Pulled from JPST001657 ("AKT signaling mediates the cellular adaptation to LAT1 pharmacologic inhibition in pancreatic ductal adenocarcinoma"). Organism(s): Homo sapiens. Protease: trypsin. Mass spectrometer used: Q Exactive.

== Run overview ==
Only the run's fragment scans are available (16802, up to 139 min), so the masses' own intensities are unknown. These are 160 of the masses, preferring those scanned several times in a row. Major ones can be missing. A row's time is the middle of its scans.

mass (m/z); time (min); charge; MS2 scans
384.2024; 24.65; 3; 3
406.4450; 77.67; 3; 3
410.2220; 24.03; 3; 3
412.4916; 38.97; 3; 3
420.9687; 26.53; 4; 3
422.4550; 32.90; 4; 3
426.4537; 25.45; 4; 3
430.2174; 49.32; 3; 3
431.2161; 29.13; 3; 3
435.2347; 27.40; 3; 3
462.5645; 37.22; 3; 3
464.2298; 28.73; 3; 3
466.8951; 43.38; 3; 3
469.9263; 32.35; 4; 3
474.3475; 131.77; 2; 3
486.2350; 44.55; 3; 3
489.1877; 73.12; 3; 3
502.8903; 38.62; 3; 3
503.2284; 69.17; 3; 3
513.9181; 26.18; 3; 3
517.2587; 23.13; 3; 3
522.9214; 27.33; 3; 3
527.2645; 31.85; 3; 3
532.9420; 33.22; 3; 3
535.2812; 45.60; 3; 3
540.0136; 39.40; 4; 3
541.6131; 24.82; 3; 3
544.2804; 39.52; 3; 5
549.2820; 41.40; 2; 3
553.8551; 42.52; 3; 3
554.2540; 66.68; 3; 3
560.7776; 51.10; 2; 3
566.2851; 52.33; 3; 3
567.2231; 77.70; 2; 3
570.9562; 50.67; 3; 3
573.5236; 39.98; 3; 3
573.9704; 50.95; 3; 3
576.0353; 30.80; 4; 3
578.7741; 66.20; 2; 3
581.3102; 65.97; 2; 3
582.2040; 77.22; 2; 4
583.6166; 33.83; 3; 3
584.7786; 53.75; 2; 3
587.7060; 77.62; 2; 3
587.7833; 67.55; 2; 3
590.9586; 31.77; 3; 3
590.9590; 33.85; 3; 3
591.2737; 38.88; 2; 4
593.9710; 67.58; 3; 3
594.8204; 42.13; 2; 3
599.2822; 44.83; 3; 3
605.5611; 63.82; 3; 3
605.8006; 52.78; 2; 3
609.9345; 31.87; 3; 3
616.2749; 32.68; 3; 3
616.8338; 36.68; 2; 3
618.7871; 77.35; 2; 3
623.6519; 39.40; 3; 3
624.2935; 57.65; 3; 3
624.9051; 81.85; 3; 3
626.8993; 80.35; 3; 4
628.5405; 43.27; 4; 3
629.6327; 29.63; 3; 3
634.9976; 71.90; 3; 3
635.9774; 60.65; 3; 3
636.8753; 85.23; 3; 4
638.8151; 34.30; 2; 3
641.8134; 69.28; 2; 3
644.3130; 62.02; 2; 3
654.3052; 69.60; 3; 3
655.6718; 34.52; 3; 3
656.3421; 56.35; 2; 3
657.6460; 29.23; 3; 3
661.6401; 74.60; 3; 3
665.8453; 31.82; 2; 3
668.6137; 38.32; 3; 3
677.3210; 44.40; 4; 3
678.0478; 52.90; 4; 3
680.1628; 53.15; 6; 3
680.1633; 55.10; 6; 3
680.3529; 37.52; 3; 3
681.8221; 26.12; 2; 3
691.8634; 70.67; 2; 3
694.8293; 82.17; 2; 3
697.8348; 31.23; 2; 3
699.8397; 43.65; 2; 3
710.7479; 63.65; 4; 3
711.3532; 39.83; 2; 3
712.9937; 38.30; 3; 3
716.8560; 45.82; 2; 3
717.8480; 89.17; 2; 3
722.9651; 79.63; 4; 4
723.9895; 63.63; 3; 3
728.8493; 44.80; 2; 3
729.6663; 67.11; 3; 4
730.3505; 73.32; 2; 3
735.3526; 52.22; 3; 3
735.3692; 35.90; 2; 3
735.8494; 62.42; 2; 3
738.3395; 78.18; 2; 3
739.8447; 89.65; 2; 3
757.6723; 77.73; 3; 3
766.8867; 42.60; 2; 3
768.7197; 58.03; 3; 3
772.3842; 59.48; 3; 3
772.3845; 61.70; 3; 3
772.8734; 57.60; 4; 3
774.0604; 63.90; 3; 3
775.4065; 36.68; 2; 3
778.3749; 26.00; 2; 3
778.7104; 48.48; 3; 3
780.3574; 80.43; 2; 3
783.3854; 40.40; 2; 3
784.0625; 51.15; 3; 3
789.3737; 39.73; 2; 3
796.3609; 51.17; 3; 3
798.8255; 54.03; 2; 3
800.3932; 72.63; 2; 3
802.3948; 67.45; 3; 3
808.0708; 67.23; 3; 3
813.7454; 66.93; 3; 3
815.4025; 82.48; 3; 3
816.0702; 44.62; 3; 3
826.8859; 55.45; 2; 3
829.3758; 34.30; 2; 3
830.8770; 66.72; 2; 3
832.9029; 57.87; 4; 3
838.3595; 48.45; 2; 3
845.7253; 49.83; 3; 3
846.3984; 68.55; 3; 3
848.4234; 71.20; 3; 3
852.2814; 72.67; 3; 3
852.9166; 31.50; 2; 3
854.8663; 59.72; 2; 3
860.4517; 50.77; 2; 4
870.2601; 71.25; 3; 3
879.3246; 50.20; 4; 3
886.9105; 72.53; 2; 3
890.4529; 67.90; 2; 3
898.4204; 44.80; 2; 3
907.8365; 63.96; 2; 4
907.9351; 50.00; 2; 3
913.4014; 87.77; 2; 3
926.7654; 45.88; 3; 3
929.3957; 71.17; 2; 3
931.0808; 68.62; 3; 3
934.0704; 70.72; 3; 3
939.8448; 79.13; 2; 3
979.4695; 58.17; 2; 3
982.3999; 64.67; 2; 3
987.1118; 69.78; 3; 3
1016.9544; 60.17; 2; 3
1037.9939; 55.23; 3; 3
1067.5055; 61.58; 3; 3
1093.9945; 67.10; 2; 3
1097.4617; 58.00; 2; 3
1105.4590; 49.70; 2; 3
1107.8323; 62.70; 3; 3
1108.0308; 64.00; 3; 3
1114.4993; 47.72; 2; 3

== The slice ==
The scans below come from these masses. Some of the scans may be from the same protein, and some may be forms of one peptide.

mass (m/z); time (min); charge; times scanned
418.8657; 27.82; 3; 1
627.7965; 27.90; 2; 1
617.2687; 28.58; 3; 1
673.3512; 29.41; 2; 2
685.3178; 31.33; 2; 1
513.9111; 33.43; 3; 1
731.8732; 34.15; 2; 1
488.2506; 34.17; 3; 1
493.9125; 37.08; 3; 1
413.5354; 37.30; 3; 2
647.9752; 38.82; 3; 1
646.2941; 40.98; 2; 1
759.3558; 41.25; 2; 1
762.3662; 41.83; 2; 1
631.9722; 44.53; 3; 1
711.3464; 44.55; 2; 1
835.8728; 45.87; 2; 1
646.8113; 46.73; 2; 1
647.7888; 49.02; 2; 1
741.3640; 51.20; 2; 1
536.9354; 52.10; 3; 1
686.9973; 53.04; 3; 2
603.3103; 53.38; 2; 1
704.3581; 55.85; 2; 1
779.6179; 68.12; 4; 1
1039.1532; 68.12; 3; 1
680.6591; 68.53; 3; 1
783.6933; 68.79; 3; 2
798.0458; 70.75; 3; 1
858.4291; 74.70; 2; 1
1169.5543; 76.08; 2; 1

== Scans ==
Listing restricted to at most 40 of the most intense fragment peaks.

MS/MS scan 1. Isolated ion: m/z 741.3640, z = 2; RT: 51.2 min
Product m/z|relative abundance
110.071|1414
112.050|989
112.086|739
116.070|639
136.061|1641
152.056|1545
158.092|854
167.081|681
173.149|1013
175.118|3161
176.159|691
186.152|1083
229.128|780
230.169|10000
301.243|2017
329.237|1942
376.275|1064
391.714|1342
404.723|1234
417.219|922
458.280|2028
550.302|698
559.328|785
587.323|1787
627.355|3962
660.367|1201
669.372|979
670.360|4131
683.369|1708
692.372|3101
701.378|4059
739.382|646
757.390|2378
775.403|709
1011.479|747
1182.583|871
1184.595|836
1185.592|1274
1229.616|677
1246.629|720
Assignment: [TMT6plex]-VEETS[Phospho]PLGNAR 70%; else [TMT6plex]-VEET[Phospho]SPLGNAR 30%
The fragments leave the site open.
Annotation for the first candidate:
175.12 y1
417.22 y4
627.36 y6
329.24 b1
458.28 b2
587.32 b3
158.09 y1-NH3
229.13 y2-NH3
670.36 b4-H2O
757.39 b5-H3PO4
301.24 a1
559.33 a3
692.37 precursor-H3PO4++
112.09 immonium R-NH3
230.17 intact tag

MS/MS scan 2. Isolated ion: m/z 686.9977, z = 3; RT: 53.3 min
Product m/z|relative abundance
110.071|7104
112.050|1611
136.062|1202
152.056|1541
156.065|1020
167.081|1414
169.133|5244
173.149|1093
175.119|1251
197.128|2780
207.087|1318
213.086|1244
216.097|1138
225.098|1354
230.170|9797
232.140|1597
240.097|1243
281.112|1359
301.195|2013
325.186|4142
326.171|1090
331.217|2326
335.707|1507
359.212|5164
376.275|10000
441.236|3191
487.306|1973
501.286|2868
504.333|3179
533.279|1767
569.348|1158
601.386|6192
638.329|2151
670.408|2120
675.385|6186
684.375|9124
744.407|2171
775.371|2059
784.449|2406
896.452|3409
Assignment: [TMT6plex]-EPLDPDPSHS[Phospho]PSDK[TMT6plex] 99%
Annotation:
376.28 y1
675.39 y4
359.21 b1
569.35 b3
684.38 b4
896.45 b6
744.41 y5-H3PO4
441.24 y6-H3PO4++
533.28 y8-H3PO4++
331.22 a1
207.09 internal SH-H2O
213.09 internal DP
225.10 internal SH
326.17 internal PLD
110.07 immonium H
230.17 intact tag

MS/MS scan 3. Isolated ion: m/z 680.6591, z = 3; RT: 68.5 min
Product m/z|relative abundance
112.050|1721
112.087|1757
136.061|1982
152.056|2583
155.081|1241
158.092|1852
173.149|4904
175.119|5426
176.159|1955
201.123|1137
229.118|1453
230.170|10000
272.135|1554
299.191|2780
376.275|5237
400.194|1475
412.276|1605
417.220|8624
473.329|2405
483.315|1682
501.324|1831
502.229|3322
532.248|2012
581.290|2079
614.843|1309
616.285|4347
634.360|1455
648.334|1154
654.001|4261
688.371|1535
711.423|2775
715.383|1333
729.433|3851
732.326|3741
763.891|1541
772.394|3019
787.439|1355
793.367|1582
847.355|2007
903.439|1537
Assignment: [TMT6plex]-S[Phospho]LALDIDRDAEDQNR 99%
Annotation:
175.12 y1
417.22 y3
532.25 y4
732.33 y6
847.36 y7
502.23 y8++
616.29 y10++
581.29 b3
158.09 y1-NH3
272.14 y2-NH3
400.19 y3-NH3
412.28 b2-H3PO4
483.32 b3-H3PO4
711.42 b5-H3PO4
112.09 immonium R-NH3
230.17 intact tag

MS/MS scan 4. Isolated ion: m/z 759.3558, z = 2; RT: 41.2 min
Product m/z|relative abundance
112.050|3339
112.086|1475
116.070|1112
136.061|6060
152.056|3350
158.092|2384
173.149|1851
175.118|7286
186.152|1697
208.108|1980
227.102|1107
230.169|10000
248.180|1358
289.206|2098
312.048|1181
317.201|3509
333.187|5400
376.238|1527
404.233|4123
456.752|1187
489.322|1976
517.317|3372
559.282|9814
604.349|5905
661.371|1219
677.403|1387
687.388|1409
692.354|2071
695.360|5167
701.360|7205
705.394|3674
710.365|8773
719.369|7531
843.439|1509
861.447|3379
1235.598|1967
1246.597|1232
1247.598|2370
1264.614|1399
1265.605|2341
Assignment: [TMT6plex]-SSLSTSS[Phospho]PESAR 95%
Annotation:
175.12 y1
333.19 y3
559.28 y5
317.20 b1
404.23 b2
517.32 b3
604.35 b4
705.39 b5
158.09 y1-NH3
687.39 b5-H2O
861.45 b7-H3PO4
289.21 a1
376.24 a2
489.32 a3
677.40 a5
710.37 precursor-H3PO4++
227.10 internal PE
112.09 immonium R-NH3
230.17 intact tag

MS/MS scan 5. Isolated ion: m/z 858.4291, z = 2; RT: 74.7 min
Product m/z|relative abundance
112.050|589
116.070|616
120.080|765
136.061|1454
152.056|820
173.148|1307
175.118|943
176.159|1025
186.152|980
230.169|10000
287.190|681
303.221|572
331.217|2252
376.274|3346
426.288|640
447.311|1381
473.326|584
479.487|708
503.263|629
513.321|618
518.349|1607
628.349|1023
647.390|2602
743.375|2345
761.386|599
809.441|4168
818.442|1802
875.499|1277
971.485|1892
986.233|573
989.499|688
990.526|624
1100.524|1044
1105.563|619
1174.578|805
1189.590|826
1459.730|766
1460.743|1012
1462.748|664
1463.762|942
Assignment: [TMT6plex]-TLS[Phospho]DDLDEAAK[TMT6plex] 99%
Annotation:
376.27 y1
447.31 y2
518.35 y3
647.39 y4
875.50 y6
990.53 y7
1105.56 y8
331.22 b1
1174.58 y9-H3PO4
426.29 b2-H2O
513.32 b3-H3PO4
628.35 b4-H3PO4
743.38 b5-H3PO4
971.49 b7-H3PO4
1100.52 b8-H3PO4
303.22 a1
809.44 precursor-H3PO4++
230.17 intact tag

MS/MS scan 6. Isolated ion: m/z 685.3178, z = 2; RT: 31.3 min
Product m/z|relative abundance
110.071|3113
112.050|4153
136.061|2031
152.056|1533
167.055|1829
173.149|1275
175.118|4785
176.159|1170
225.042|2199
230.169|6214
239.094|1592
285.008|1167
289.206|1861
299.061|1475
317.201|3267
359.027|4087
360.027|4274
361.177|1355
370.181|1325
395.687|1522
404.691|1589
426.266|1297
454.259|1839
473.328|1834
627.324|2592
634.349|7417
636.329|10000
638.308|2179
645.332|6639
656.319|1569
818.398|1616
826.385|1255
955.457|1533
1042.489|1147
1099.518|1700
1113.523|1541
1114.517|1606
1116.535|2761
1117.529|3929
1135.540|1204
Assignment: [TMT6plex]-SHS[Phospho]DTSIASR 85%; else [TMT6plex]-SHSDT[Phospho]SIASR 5%; else [TMT6plex]-SHSDTS[Phospho]IASR 5%
The fragments leave the site open.
Annotation for the first candidate:
175.12 y1
634.35 y6
317.20 b1
454.26 b2
818.40 y8-H3PO4
955.46 y9-H3PO4
638.31 b4-H3PO4
370.18 b5-H3PO4++
826.39 b6-H3PO4
289.21 a1
426.27 a2
636.33 precursor-H3PO4++
110.07 immonium H
230.17 intact tag

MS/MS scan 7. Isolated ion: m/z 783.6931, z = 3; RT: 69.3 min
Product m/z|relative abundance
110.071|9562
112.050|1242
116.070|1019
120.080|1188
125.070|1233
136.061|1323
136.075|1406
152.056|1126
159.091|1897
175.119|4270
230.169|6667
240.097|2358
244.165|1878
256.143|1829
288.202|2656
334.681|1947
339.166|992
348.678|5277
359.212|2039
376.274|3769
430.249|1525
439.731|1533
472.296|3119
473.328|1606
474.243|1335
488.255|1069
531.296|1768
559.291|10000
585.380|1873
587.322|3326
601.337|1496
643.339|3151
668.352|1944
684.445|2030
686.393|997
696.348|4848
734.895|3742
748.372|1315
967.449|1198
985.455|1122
Assignment: [TMT6plex]-EAEHLSSPWGESS[Phospho]PEELR 50%; else [TMT6plex]-EAEHLS[Phospho]SPWGESSPEELR 20%; else [TMT6plex]-EAEHLSSPWGES[Phospho]SPEELR 15%; else [TMT6plex]-EAEHLSS[Phospho]PWGESSPEELR 5%
The fragments leave the site open.
Annotation for the first candidate:
175.12 y1
288.20 y2
643.34 y5
359.21 b1
430.25 b2
559.29 b3
696.35 b4
348.68 b4++
985.46 y9-H3PO4
439.73 b6-H2O++
531.30 a3
668.35 a4
110.07 immonium H
159.09 immonium W
230.17 intact tag

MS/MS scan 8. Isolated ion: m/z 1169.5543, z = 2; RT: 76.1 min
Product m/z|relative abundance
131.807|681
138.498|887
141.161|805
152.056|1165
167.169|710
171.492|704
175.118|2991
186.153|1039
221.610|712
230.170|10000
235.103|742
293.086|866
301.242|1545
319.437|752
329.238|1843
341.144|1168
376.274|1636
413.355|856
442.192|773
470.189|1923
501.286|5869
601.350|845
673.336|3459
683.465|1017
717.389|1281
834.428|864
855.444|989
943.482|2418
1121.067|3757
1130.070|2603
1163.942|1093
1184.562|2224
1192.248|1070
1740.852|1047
Assignment: [TMT6plex]-VGDGDLS[Phospho]AEEIPENEVSLR 90%
Annotation:
175.12 y1
717.39 y6
943.48 y8
329.24 b1
501.29 b3
673.34 b5
855.44 b7-H3PO4
1184.56 b10-H3PO4
301.24 a1
341.14 internal PEN
470.19 internal PENE
230.17 intact tag

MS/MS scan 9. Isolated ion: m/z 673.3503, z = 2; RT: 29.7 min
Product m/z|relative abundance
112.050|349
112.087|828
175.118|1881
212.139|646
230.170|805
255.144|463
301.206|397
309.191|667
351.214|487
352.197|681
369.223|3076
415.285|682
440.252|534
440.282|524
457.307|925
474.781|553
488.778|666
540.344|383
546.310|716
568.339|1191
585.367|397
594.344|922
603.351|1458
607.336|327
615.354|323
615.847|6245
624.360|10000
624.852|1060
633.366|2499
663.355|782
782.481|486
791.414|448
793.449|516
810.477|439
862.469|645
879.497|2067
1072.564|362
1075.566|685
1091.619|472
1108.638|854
Assignment: [TMT6plex]-ARQPQS[Phospho]PPR 99%
Annotation:
175.12 y1
369.22 y3
301.21 b1
457.31 b2
585.37 b3
810.48 b5
255.14 y2-NH3
351.21 y3-H2O
352.20 y3-NH3
663.36 y6-H3PO4
791.41 y7-H3PO4
440.28 b2-NH3
568.34 b3-NH3
793.45 b5-NH3
879.50 b6-H3PO4
440.25 b6-H3PO4++
488.78 b7-H3PO4++
782.48 a5
624.36 precursor-H3PO4++
112.09 immonium R-NH3
230.17 intact tag

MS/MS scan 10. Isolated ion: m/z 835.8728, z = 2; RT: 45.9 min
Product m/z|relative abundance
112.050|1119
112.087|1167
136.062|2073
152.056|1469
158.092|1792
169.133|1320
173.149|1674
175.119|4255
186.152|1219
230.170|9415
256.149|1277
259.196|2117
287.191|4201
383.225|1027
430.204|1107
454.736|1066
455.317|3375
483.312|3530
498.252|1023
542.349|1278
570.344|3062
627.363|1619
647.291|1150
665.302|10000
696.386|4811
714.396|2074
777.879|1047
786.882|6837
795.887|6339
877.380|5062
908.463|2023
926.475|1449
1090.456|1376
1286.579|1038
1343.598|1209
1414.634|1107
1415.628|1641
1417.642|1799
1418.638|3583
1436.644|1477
Assignment: [TMT6plex]-GPVSGS[Phospho]PDSMNASR 98%
Annotation:
175.12 y1
665.30 y6
877.38 y8
287.19 b1
483.31 b3
570.34 b4
627.36 b5
158.09 y1-NH3
430.20 y4-NH3
647.29 y6-H2O
1090.46 y11-H3PO4
1286.58 y13-H3PO4
696.39 b6-H3PO4
908.46 b8-H3PO4
259.20 a1
455.32 a3
542.35 a4
786.88 precursor-H3PO4++
112.09 immonium R-NH3
230.17 intact tag

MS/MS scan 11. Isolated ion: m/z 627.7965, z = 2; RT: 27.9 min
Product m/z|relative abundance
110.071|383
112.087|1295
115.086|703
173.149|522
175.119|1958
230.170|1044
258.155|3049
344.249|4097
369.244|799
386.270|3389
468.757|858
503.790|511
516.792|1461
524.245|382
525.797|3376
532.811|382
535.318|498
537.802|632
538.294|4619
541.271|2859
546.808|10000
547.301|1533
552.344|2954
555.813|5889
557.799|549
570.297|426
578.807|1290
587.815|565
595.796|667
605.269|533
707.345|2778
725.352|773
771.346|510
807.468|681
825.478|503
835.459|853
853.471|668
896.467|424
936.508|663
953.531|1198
Assignment: [TMT6plex]-RPS[Phospho]PGEM[Oxidation]R 99%
Annotation:
175.12 y1
605.27 y5
386.27 b1
258.16 y2-CH4SO
541.27 y5-CH4SO
771.35 y7-H3PO4
552.34 b3-H3PO4
835.46 b6-H3PO4
578.81 precursor-H3PO4++
595.80 precursor-CH4SO++
112.09 immonium R-NH3
230.17 intact tag

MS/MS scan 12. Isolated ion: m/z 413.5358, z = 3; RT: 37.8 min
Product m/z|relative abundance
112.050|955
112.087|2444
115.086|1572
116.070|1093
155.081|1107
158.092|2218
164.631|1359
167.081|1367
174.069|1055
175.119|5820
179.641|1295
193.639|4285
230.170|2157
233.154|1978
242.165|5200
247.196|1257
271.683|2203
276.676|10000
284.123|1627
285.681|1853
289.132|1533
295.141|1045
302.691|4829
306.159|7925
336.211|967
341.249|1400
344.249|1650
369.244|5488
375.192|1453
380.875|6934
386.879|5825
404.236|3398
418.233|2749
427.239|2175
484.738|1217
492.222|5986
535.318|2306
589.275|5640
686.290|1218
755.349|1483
Assignment: [TMT6plex]-RPS[Phospho]PGEMR 99%
Annotation:
175.12 y1
306.16 y2
492.22 y4
589.28 y5
295.14 y5++
193.64 b1++
242.17 b2++
158.09 y1-NH3
289.13 y2-NH3
755.35 y7-H3PO4
276.68 b3-H3PO4++
418.23 b6-H3PO4++
380.88 precursor-H3PO4+++
155.08 internal PG
284.12 internal PGE
112.09 immonium R-NH3
230.17 intact tag

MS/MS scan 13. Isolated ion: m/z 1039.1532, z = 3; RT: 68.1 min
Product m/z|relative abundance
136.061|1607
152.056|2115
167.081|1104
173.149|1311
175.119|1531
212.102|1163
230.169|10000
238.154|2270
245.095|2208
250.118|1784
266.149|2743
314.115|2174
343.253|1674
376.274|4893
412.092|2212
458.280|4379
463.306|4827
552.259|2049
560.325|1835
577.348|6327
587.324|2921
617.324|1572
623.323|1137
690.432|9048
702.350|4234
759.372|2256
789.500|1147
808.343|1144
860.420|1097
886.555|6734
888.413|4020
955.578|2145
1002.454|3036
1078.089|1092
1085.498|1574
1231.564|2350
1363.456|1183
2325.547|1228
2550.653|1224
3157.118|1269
Assignment: [TMT6plex]-IDEDGENTQIEDTEPM[Oxidation]S[Phospho]PVLNSK[TMT6plex] 98%
Annotation:
376.27 y1
463.31 y2
577.35 y3
690.43 y4
789.50 y5
886.56 y6
343.25 b1
458.28 b2
587.32 b3
702.35 b4
759.37 b5
888.41 b6
1002.45 b7
1231.56 b9
560.33 y3-NH3
955.58 y7-H3PO4
1085.50 b8-H2O
860.42 a6
245.10 internal PM[Oxidation]
412.09 internal PM[Oxidation]S[Phospho]
230.17 intact tag

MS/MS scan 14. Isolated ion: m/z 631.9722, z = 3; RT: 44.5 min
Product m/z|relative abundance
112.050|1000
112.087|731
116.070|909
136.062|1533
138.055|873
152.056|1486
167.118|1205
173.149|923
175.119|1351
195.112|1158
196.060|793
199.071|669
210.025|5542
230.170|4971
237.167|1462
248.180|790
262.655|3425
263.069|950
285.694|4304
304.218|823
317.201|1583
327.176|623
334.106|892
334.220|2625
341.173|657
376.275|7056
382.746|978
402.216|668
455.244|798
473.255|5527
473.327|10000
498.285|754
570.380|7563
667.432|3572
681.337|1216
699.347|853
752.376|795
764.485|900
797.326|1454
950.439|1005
Assignment: [TMT6plex]-SSS[Phospho]PEAM[Oxidation]DPPPPK[TMT6plex] 80%; else [TMT6plex]-SS[Phospho]SPEAM[Oxidation]DPPPPK[TMT6plex] 15%
The fragments leave the site open.
Annotation for the first candidate:
376.28 y1
473.33 y2
237.17 y2++
570.38 y3
285.69 y3++
667.43 y4
334.22 y4++
764.49 y5
382.75 y5++
317.20 b1
797.33 b5
473.26 b3-H3PO4
699.35 b5-H3PO4
167.12 internal PP-CO
195.11 internal PP
263.07 internal M[Oxidation]D
334.11 internal AM[Oxidation]D
230.17 intact tag

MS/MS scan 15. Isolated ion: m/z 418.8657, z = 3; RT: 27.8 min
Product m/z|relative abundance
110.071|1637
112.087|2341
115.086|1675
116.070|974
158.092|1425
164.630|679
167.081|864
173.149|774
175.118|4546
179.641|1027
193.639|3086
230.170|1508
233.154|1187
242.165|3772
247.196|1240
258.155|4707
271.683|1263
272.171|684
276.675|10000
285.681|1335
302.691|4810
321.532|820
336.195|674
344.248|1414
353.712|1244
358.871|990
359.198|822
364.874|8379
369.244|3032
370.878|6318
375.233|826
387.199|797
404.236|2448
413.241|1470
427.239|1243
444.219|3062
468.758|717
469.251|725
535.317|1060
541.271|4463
Compared with scan 12, the neutral mass is about 15.99 Da heavier. Shared peaks include that scan's b1++, b2++ and y1.
Assignment: [TMT6plex]-RPS[Phospho]PGEM[Oxidation]R 99%
Annotation:
175.12 y1
193.64 b1++
242.17 b2++
158.09 y1-NH3
258.16 y2-CH4SO
387.20 y3-CH4SO
444.22 y4-CH4SO
541.27 y5-CH4SO
276.68 b3-H3PO4++
353.71 b5-H3PO4++
112.09 immonium R-NH3
230.17 intact tag

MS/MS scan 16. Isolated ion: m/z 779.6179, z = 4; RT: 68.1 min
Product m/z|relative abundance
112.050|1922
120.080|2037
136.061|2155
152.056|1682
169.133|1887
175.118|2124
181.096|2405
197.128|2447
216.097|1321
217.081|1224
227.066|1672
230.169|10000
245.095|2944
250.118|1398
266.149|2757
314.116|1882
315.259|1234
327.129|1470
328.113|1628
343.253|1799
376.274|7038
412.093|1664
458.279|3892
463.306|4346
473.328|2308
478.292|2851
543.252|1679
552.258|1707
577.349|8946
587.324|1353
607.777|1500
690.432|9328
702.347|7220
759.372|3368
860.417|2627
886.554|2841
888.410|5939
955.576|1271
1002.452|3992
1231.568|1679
The same neutral mass as scan 13, in a different charge state and at about the same time. The peaks in common include scan 13's b6, b7, b9, y1, y2, y3, y4 and y6.
Assignment: [TMT6plex]-IDEDGENTQIEDTEPM[Oxidation]S[Phospho]PVLNSK[TMT6plex] 98%
Annotation:
376.27 y1
463.31 y2
577.35 y3
690.43 y4
886.55 y6
343.25 b1
458.28 b2
587.32 b3
702.35 b4
759.37 b5
888.41 b6
1002.45 b7
1231.57 b9
955.58 y7-H3PO4
478.29 y7-H3PO4++
315.26 a1
860.42 a6
169.13 internal PV-CO
197.13 internal PV
216.10 internal NT
217.08 internal DT
245.10 internal PM[Oxidation]
412.09 internal PM[Oxidation]S[Phospho]
230.17 intact tag

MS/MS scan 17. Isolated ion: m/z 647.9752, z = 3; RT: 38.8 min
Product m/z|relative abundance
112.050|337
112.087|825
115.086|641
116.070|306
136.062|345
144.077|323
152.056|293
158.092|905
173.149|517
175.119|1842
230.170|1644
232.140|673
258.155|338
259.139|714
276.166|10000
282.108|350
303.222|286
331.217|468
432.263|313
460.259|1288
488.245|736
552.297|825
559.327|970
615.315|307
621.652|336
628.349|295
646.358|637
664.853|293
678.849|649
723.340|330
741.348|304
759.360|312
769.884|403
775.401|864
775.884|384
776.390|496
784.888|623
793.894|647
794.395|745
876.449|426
Assignment: [TMT6plex]-TEVSETARPSS[Phospho]PDTR 85%; else [TMT6plex]-TEVSETARPS[Phospho]SPDTR 10%
The fragments leave the site open.
Annotation for the first candidate:
175.12 y1
276.17 y2
488.25 y4
331.22 b1
460.26 b2
559.33 b3
646.36 b4
775.40 b5
876.45 b6
552.30 b8++
158.09 y1-NH3
258.16 y2-H2O
259.14 y2-NH3
741.35 y7-H3PO4
628.35 b4-H2O
678.85 b11-H3PO4++
784.89 b13-H3PO4++
303.22 a1
432.26 a2
615.32 precursor-H3PO4+++
112.09 immonium R-NH3
230.17 intact tag

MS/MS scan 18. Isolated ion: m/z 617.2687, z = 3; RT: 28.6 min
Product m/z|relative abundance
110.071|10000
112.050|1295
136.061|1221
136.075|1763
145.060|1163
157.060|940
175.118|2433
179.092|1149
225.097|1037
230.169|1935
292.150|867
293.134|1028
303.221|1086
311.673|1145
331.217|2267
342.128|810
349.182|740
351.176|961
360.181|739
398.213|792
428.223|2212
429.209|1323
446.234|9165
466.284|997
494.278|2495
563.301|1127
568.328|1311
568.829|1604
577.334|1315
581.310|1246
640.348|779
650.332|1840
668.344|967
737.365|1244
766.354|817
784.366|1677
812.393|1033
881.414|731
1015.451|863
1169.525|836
Assignment: [TMT6plex]-TYSSSGSS[Phospho]GGSHPSSR 35%; else [TMT6plex]-TYSSS[Phospho]GSSGGSHPSSR 30%; else [TMT6plex]-TYSSSGS[Phospho]SGGSHPSSR 25%; else [TMT6plex]-TYSSSGSSGGS[Phospho]HPSSR 5%
The fragments leave the site open.
Annotation for the first candidate:
175.12 y1
349.18 y3
446.23 y4
292.15 y5++
784.37 y8
331.22 b1
494.28 b2
581.31 b3
668.34 b4
812.39 b6
428.22 y4-H2O
429.21 y4-NH3
766.35 y8-H2O
563.30 b3-H2O
650.33 b4-H2O
737.37 b5-H2O
881.41 b7-H2O
1169.53 b11-H3PO4
303.22 a1
466.28 a2
640.35 a4
145.06 internal SG
225.10 internal SH
110.07 immonium H
136.08 immonium Y
230.17 intact tag

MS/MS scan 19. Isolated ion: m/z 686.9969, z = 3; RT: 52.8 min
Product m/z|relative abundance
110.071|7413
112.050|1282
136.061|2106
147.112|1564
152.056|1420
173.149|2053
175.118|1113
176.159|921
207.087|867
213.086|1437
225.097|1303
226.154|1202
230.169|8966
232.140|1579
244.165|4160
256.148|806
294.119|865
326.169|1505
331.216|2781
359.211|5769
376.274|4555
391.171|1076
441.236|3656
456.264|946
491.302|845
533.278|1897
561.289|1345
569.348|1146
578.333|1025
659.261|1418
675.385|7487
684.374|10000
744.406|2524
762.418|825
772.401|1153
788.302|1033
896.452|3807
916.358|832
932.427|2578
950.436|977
Same precursor as scan 2. Shared peaks include scan 2's b1, b3, b4, b6, y1 and y4.
Assignment: [TMT6plex]-EPLDPDPSHS[Phospho]PSDK[TMT6plex] 95%; else [TMT6plex]-EPLDPDPS[Phospho]HSPSDK[TMT6plex] 5%
The fragments leave the site open.
Annotation for the first candidate:
376.27 y1
491.30 y2
578.33 y3
675.39 y4
359.21 b1
456.26 b2
569.35 b3
684.37 b4
896.45 b6
744.41 y5-H3PO4
441.24 y6-H3PO4++
533.28 y8-H3PO4++
331.22 a1
207.09 internal SH-H2O
213.09 internal DP
225.10 internal SH
326.17 internal PLD
110.07 immonium H
230.17 intact tag

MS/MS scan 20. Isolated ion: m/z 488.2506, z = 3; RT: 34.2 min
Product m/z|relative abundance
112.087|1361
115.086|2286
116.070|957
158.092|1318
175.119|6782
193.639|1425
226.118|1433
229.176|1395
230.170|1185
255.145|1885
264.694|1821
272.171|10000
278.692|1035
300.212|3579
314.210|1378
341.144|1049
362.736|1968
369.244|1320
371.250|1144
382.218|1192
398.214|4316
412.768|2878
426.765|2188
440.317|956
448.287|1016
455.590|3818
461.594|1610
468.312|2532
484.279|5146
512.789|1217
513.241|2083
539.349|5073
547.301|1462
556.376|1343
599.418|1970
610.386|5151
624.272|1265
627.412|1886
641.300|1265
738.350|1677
Assignment: [TMT6plex]-RVAAPQDGS[Phospho]PR 99%
Annotation:
175.12 y1
272.17 y2
193.64 b1++
556.38 b3
278.69 b3++
627.41 b4
314.21 b4++
362.74 b5++
426.77 b6++
484.28 b7++
512.79 b8++
158.09 y1-NH3
255.15 y2-NH3
398.21 y4-H3PO4
513.24 y5-H3PO4
641.30 y6-H3PO4
738.35 y7-H3PO4
468.31 b2-NH3
539.35 b3-NH3
610.39 b4-NH3
547.30 b9-H3PO4++
599.42 a4
455.59 precursor-H3PO4+++
226.12 internal PQ
341.14 internal PQD
112.09 immonium R-NH3
230.17 intact tag

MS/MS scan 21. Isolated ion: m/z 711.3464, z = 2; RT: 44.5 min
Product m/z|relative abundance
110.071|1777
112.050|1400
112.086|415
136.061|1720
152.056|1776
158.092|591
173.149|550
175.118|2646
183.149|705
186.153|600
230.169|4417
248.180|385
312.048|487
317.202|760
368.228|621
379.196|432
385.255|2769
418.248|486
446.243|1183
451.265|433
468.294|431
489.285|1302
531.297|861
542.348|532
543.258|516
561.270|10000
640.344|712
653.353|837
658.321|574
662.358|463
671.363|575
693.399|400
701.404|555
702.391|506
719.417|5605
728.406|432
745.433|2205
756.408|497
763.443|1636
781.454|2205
Assignment: [TMT6plex]-SEDPPTT[Phospho]PIR 95%
Annotation:
175.12 y1
385.26 y3
317.20 b1
446.24 b2
561.27 b3
658.32 b4
158.09 y1-NH3
368.23 y3-NH3
468.29 y4-H3PO4
763.44 y7-H3PO4
543.26 b3-H2O
418.25 a2
662.36 precursor-H3PO4++
112.09 immonium R-NH3
230.17 intact tag

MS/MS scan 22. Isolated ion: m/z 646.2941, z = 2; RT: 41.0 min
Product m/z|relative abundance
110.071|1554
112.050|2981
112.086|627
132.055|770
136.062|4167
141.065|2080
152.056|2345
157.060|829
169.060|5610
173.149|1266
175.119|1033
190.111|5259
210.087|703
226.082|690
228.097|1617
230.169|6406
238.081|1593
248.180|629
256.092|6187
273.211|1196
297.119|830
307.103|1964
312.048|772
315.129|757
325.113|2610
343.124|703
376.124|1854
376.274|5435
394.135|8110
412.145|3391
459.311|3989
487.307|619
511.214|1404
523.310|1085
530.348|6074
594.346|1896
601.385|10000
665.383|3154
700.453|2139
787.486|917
Assignment: [Acetyl]-S[Phospho]GSSSVAAM[Oxidation]K[TMT6plex] 30%; else [Acetyl]-SGS[Phospho]SSVAAM[Oxidation]K[TMT6plex] 25%; else [Acetyl]-SGSSS[Phospho]VAAM[Oxidation]K[TMT6plex] 25%; else [Acetyl]-SGSS[Phospho]SVAAM[Oxidation]K[TMT6plex] 15%
The fragments leave the site open.
Annotation for the first candidate:
376.27 y1
523.31 y2
594.35 y3
665.38 y4
459.31 y2-CH4SO
530.35 y3-CH4SO
601.39 y4-CH4SO
700.45 y5-CH4SO
787.49 y6-CH4SO
169.06 b2-H3PO4
256.09 b3-H3PO4
343.12 b4-H3PO4
230.17 intact tag

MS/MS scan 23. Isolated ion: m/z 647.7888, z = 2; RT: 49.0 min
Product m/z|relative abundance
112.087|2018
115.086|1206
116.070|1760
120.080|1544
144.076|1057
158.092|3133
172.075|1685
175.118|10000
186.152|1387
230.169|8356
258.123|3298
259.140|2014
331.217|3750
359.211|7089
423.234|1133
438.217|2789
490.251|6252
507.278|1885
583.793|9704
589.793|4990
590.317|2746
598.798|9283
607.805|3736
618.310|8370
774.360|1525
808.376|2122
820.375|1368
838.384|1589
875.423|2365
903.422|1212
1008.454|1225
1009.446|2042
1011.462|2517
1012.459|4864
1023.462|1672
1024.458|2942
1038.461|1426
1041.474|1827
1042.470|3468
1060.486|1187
Assignment: [TMT6plex]-EMQSS[Phospho]FTR 75%; else [TMT6plex]-EMQS[Phospho]SFTR 20%
The fragments leave the site open.
Annotation for the first candidate:
175.12 y1
423.23 y3
359.21 b1
490.25 b2
618.31 b3
158.09 y1-NH3
259.14 y2-NH3
838.38 y7-H3PO4
774.36 b5-H3PO4
331.22 a1
590.32 a3
598.80 precursor-H3PO4++
112.09 immonium R-NH3
120.08 immonium F
230.17 intact tag

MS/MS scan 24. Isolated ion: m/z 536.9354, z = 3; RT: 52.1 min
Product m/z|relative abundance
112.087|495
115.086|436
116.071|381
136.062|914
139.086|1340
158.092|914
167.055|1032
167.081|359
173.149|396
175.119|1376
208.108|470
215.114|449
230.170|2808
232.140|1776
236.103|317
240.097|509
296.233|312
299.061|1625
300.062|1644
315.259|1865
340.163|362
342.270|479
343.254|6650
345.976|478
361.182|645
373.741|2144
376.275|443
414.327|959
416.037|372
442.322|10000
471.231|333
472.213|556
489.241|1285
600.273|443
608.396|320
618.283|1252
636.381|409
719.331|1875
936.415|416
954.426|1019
Assignment: [TMT6plex]-IVPSS[Phospho]PTEQEGR 75%; else [TMT6plex]-IVPS[Phospho]SPTEQEGR 25%
The fragments leave the site open.
Annotation for the first candidate:
175.12 y1
232.14 y2
361.18 y3
489.24 y4
618.28 y5
719.33 y6
343.25 b1
442.32 b2
158.09 y1-NH3
215.11 y2-NH3
471.23 y4-H2O
472.21 y4-NH3
600.27 y5-H2O
608.40 b4-H2O
315.26 a1
414.33 a2
112.09 immonium R-NH3
230.17 intact tag

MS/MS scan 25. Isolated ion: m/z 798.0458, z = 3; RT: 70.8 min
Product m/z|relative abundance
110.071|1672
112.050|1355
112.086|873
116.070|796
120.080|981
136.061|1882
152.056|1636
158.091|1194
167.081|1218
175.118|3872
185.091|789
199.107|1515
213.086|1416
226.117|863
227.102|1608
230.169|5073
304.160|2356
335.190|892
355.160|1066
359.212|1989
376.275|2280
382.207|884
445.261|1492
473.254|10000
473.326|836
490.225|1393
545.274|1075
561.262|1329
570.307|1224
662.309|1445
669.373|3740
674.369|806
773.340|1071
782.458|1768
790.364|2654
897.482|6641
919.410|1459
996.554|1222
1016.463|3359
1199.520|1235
Assignment: [TMT6plex]-ENPVLDVVS[Phospho]NPEQTAGEER 99%
Annotation:
175.12 y1
304.16 y2
490.23 y4
561.26 y5
662.31 y6
790.36 y7
919.41 y8
1016.46 y9
359.21 b1
473.25 b2
570.31 b3
669.37 b4
782.46 b5
897.48 b6
996.55 b7
158.09 y1-NH3
773.34 y7-NH3
1199.52 y11-H3PO4
445.26 a2
199.11 internal PE-CO
227.10 internal PE
355.16 internal PEQ
112.09 immonium R-NH3
230.17 intact tag

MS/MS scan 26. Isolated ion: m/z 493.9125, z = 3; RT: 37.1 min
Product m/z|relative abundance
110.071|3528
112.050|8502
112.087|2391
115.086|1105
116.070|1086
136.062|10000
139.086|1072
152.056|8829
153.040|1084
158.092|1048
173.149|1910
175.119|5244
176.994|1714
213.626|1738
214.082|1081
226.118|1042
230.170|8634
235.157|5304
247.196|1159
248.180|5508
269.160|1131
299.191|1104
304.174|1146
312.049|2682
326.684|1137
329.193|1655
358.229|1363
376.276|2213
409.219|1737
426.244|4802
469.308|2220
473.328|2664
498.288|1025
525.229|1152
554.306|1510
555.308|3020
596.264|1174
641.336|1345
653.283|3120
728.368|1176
Assignment: [TMT6plex]-S[Phospho]QAGVSSGAPPGR 99%
Annotation:
175.12 y1
329.19 y3
426.24 y4
213.63 y4++
554.31 y6
641.34 y7
728.37 y8
525.23 b2
596.26 b3
653.28 b4
158.09 y1-NH3
409.22 y4-NH3
498.29 b3-H3PO4
555.31 b4-H3PO4
226.12 internal GAP
112.09 immonium R-NH3
230.17 intact tag

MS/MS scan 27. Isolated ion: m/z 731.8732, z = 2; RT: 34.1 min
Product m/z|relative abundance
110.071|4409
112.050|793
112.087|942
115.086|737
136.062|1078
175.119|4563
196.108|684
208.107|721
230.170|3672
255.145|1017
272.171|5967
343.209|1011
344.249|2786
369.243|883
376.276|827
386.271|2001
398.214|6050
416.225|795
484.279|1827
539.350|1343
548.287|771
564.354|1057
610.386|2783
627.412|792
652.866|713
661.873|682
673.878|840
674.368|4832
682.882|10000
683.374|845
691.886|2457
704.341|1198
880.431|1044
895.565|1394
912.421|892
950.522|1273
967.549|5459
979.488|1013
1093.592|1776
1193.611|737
Same neutral mass as scan 20, at another charge and at about the same time. Shared peaks include that scan's b4, b7++, y1 and y2.
Assignment: [TMT6plex]-RVAAPQDGS[Phospho]PR 99%
Annotation:
175.12 y1
272.17 y2
386.27 b1
627.41 b4
967.55 b7
484.28 b7++
255.15 y2-NH3
398.21 y4-H3PO4
880.43 y9-H3PO4
979.49 y10-H3PO4
539.35 b3-NH3
610.39 b4-NH3
950.52 b7-NH3
1093.59 b9-H3PO4
682.88 precursor-H3PO4++
112.09 immonium R-NH3
230.17 intact tag

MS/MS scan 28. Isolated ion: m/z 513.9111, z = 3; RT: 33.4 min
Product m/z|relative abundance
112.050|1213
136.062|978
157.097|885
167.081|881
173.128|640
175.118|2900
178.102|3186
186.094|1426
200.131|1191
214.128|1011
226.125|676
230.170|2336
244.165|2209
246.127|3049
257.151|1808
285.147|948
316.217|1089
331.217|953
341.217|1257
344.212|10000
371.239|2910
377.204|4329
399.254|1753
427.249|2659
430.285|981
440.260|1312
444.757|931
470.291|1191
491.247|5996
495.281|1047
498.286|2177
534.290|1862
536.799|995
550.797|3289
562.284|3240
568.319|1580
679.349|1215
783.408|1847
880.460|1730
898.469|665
Assignment: [TMT6plex]-NM[Oxidation]APSQQS[Phospho]PVR 99%
Annotation:
175.12 y1
371.24 y3
344.21 b1
491.25 b2
562.28 b3
440.26 y4-H3PO4
568.32 y5-H3PO4
783.41 y7-H3PO4
880.46 y8-H3PO4
427.25 b2-CH4SO
498.29 b3-CH4SO
316.22 a1
534.29 a3
230.17 intact tag

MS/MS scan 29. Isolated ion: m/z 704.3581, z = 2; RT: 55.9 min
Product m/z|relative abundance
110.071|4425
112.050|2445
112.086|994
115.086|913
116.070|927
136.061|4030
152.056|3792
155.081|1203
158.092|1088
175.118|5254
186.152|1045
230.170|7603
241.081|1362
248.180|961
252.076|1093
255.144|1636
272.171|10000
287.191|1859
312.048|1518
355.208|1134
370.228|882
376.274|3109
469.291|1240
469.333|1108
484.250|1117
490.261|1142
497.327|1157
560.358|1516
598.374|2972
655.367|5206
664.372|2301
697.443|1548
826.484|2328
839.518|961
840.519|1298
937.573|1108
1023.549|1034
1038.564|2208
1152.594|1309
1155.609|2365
Assignment: [TMT6plex]-GPLTVEET[Phospho]PR 99%
Annotation:
175.12 y1
272.17 y2
287.19 b1
497.33 b3
598.37 b4
697.44 b5
826.48 b6
158.09 y1-NH3
255.14 y2-NH3
355.21 y3-H3PO4
484.25 y4-H3PO4
1023.55 y9-H3PO4
1038.56 b8-H3PO4
469.33 a3
655.37 precursor-H3PO4++
112.09 immonium R-NH3
230.17 intact tag

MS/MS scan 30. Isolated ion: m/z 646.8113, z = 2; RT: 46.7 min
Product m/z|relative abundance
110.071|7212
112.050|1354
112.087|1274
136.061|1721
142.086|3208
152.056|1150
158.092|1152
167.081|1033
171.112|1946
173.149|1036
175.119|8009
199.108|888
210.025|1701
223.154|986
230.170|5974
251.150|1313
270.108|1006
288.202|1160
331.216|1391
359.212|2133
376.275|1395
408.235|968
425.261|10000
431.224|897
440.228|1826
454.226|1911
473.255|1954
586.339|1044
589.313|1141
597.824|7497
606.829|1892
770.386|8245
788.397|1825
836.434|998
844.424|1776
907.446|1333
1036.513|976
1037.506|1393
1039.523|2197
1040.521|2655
Assignment: [TMT6plex]-ENLS[Phospho]DHLR 99%
Annotation:
175.12 y1
288.20 y2
425.26 y3
359.21 b1
473.26 b2
586.34 b3
158.09 y1-NH3
408.24 y3-NH3
836.43 y7-H3PO4
770.39 b5-H3PO4
907.45 b6-H3PO4
454.23 b6-H3PO4++
331.22 a1
597.82 precursor-H3PO4++
223.15 internal HL-CO
251.15 internal HL
110.07 immonium H
112.09 immonium R-NH3
230.17 intact tag

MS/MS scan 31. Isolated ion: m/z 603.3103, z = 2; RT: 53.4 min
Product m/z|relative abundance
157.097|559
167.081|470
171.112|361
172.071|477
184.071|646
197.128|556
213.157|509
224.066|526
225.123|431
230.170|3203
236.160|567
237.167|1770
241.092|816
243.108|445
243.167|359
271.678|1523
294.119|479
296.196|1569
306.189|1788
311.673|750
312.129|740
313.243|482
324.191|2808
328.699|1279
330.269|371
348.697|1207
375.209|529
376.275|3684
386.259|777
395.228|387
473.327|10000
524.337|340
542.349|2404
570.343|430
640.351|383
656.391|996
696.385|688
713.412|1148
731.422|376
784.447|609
Assignment: unassigned

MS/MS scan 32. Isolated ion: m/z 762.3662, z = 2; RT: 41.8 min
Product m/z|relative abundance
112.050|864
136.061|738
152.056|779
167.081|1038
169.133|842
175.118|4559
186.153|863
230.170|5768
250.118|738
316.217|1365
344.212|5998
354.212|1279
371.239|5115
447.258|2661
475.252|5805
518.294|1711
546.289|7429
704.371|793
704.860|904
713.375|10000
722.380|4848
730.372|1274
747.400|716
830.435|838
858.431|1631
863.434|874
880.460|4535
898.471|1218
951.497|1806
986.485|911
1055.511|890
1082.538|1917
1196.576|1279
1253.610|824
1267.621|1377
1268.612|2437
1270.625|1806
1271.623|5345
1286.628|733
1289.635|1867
Compared with scan 28, this peptide measures about 15.99 Da lighter. The peaks in common include that scan's b1, y1 and y3. Shifted by that mass: scan 28's b2 to 475.25, b3 to 546.29.
Assignment: [TMT6plex]-NMAPSQQS[Phospho]PVR 99%
Annotation:
175.12 y1
371.24 y3
344.21 b1
475.25 b2
546.29 b3
730.37 b5
858.43 b6
986.49 b7
354.21 y3-NH3
880.46 y8-H3PO4
951.50 y9-H3PO4
1082.54 y10-H3PO4
1055.51 b8-H3PO4
316.22 a1
447.26 a2
518.29 a3
830.44 a6
713.38 precursor-H3PO4++
230.17 intact tag

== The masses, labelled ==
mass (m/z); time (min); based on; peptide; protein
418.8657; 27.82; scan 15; [TMT6plex]-RPS[Phospho]PGEM[Oxidation]R; PPP1R18
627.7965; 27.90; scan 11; [TMT6plex]-RPS[Phospho]PGEM[Oxidation]R; PPP1R18
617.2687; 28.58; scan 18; [TMT6plex]-TYSSSGSS[Phospho]GGSHPSSR (site uncertain); ABI2
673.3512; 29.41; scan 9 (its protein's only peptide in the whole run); [TMT6plex]-ARQPQS[Phospho]PPR; PCNT (rests on one peptide)
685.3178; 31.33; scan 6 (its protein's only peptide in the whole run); [TMT6plex]-SHS[Phospho]DTSIASR (site uncertain); RUBCN (rests on one peptide)
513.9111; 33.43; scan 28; [TMT6plex]-NM[Oxidation]APSQQS[Phospho]PVR; ABI2
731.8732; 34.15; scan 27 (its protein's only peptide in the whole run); [TMT6plex]-RVAAPQDGS[Phospho]PR; SRA1 (rests on one peptide)
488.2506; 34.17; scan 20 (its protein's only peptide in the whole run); [TMT6plex]-RVAAPQDGS[Phospho]PR; SRA1 (rests on one peptide)
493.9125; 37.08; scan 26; [TMT6plex]-S[Phospho]QAGVSSGAPPGR; NUMA1
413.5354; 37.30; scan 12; [TMT6plex]-RPS[Phospho]PGEMR; PPP1R18
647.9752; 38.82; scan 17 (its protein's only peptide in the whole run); [TMT6plex]-TEVSETARPSS[Phospho]PDTR (site uncertain); ZBED4 (rests on one peptide)
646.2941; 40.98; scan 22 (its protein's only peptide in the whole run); [Acetyl]-S[Phospho]GSSSVAAM[Oxidation]K[TMT6plex] (site uncertain); GNG5 (rests on one peptide)
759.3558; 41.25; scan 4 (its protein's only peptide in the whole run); [TMT6plex]-SSLSTSS[Phospho]PESAR; PACRGL (rests on one peptide)
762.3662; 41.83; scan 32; [TMT6plex]-NMAPSQQS[Phospho]PVR; ABI2
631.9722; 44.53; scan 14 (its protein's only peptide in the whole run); [TMT6plex]-SSS[Phospho]PEAM[Oxidation]DPPPPK[TMT6plex] (site uncertain); ZNF580 (rests on one peptide)
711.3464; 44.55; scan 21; [TMT6plex]-SEDPPTT[Phospho]PIR; TP53BP1
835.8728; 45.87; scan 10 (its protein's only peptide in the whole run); [TMT6plex]-GPVSGS[Phospho]PDSMNASR; IKBKB (rests on one peptide)
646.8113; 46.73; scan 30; [TMT6plex]-ENLS[Phospho]DHLR; NKTR
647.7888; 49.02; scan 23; [TMT6plex]-EMQSS[Phospho]FTR (site uncertain); UIMC1
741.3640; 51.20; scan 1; [TMT6plex]-VEETS[Phospho]PLGNAR (site uncertain); NKTR
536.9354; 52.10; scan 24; [TMT6plex]-IVPSS[Phospho]PTEQEGR (site uncertain); TP53BP1
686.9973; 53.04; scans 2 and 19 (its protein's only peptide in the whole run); [TMT6plex]-EPLDPDPSHS[Phospho]PSDK[TMT6plex]; TOR1AIP2 (rests on one peptide)
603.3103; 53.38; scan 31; not assigned; -
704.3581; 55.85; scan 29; [TMT6plex]-GPLTVEET[Phospho]PR; MDC1
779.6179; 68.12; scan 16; [TMT6plex]-IDEDGENTQIEDTEPM[Oxidation]S[Phospho]PVLNSK[TMT6plex]; TP53BP1
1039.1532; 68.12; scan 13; [TMT6plex]-IDEDGENTQIEDTEPM[Oxidation]S[Phospho]PVLNSK[TMT6plex]; TP53BP1
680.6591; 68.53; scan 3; [TMT6plex]-S[Phospho]LALDIDRDAEDQNR; BET1L
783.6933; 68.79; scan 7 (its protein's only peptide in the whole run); [TMT6plex]-EAEHLSSPWGESS[Phospho]PEELR (site uncertain); WDR59 (rests on one peptide)
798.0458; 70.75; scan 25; [TMT6plex]-ENPVLDVVS[Phospho]NPEQTAGEER; TP53BP1
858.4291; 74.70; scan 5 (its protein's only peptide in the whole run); [TMT6plex]-TLS[Phospho]DDLDEAAK[TMT6plex]; NAT10 (rests on one peptide)
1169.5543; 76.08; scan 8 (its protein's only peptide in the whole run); [TMT6plex]-VGDGDLS[Phospho]AEEIPENEVSLR; RRP1B (rests on one peptide)

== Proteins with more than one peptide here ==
- Scans 1 and 30: 2 peptides of NK-tumor recognition protein (NKTR, P30414). These scans cover residues 863-870 and 1142-1152 of its 1462 residues.
- Scans 13, 16, 21, 24 and 25: 4 peptides of TP53-binding protein 1 (TP53BP1, Q12888). These scans cover residues 55-73, 376-387, 536-558 and 1050-1059 of its 1972 residues.
- Scans 18, 28 and 32: 2 peptides of Abl interactor 2 (ABI2, Q9NYB9). These scans cover residues 220-230 and 240-255 of its 513 residues.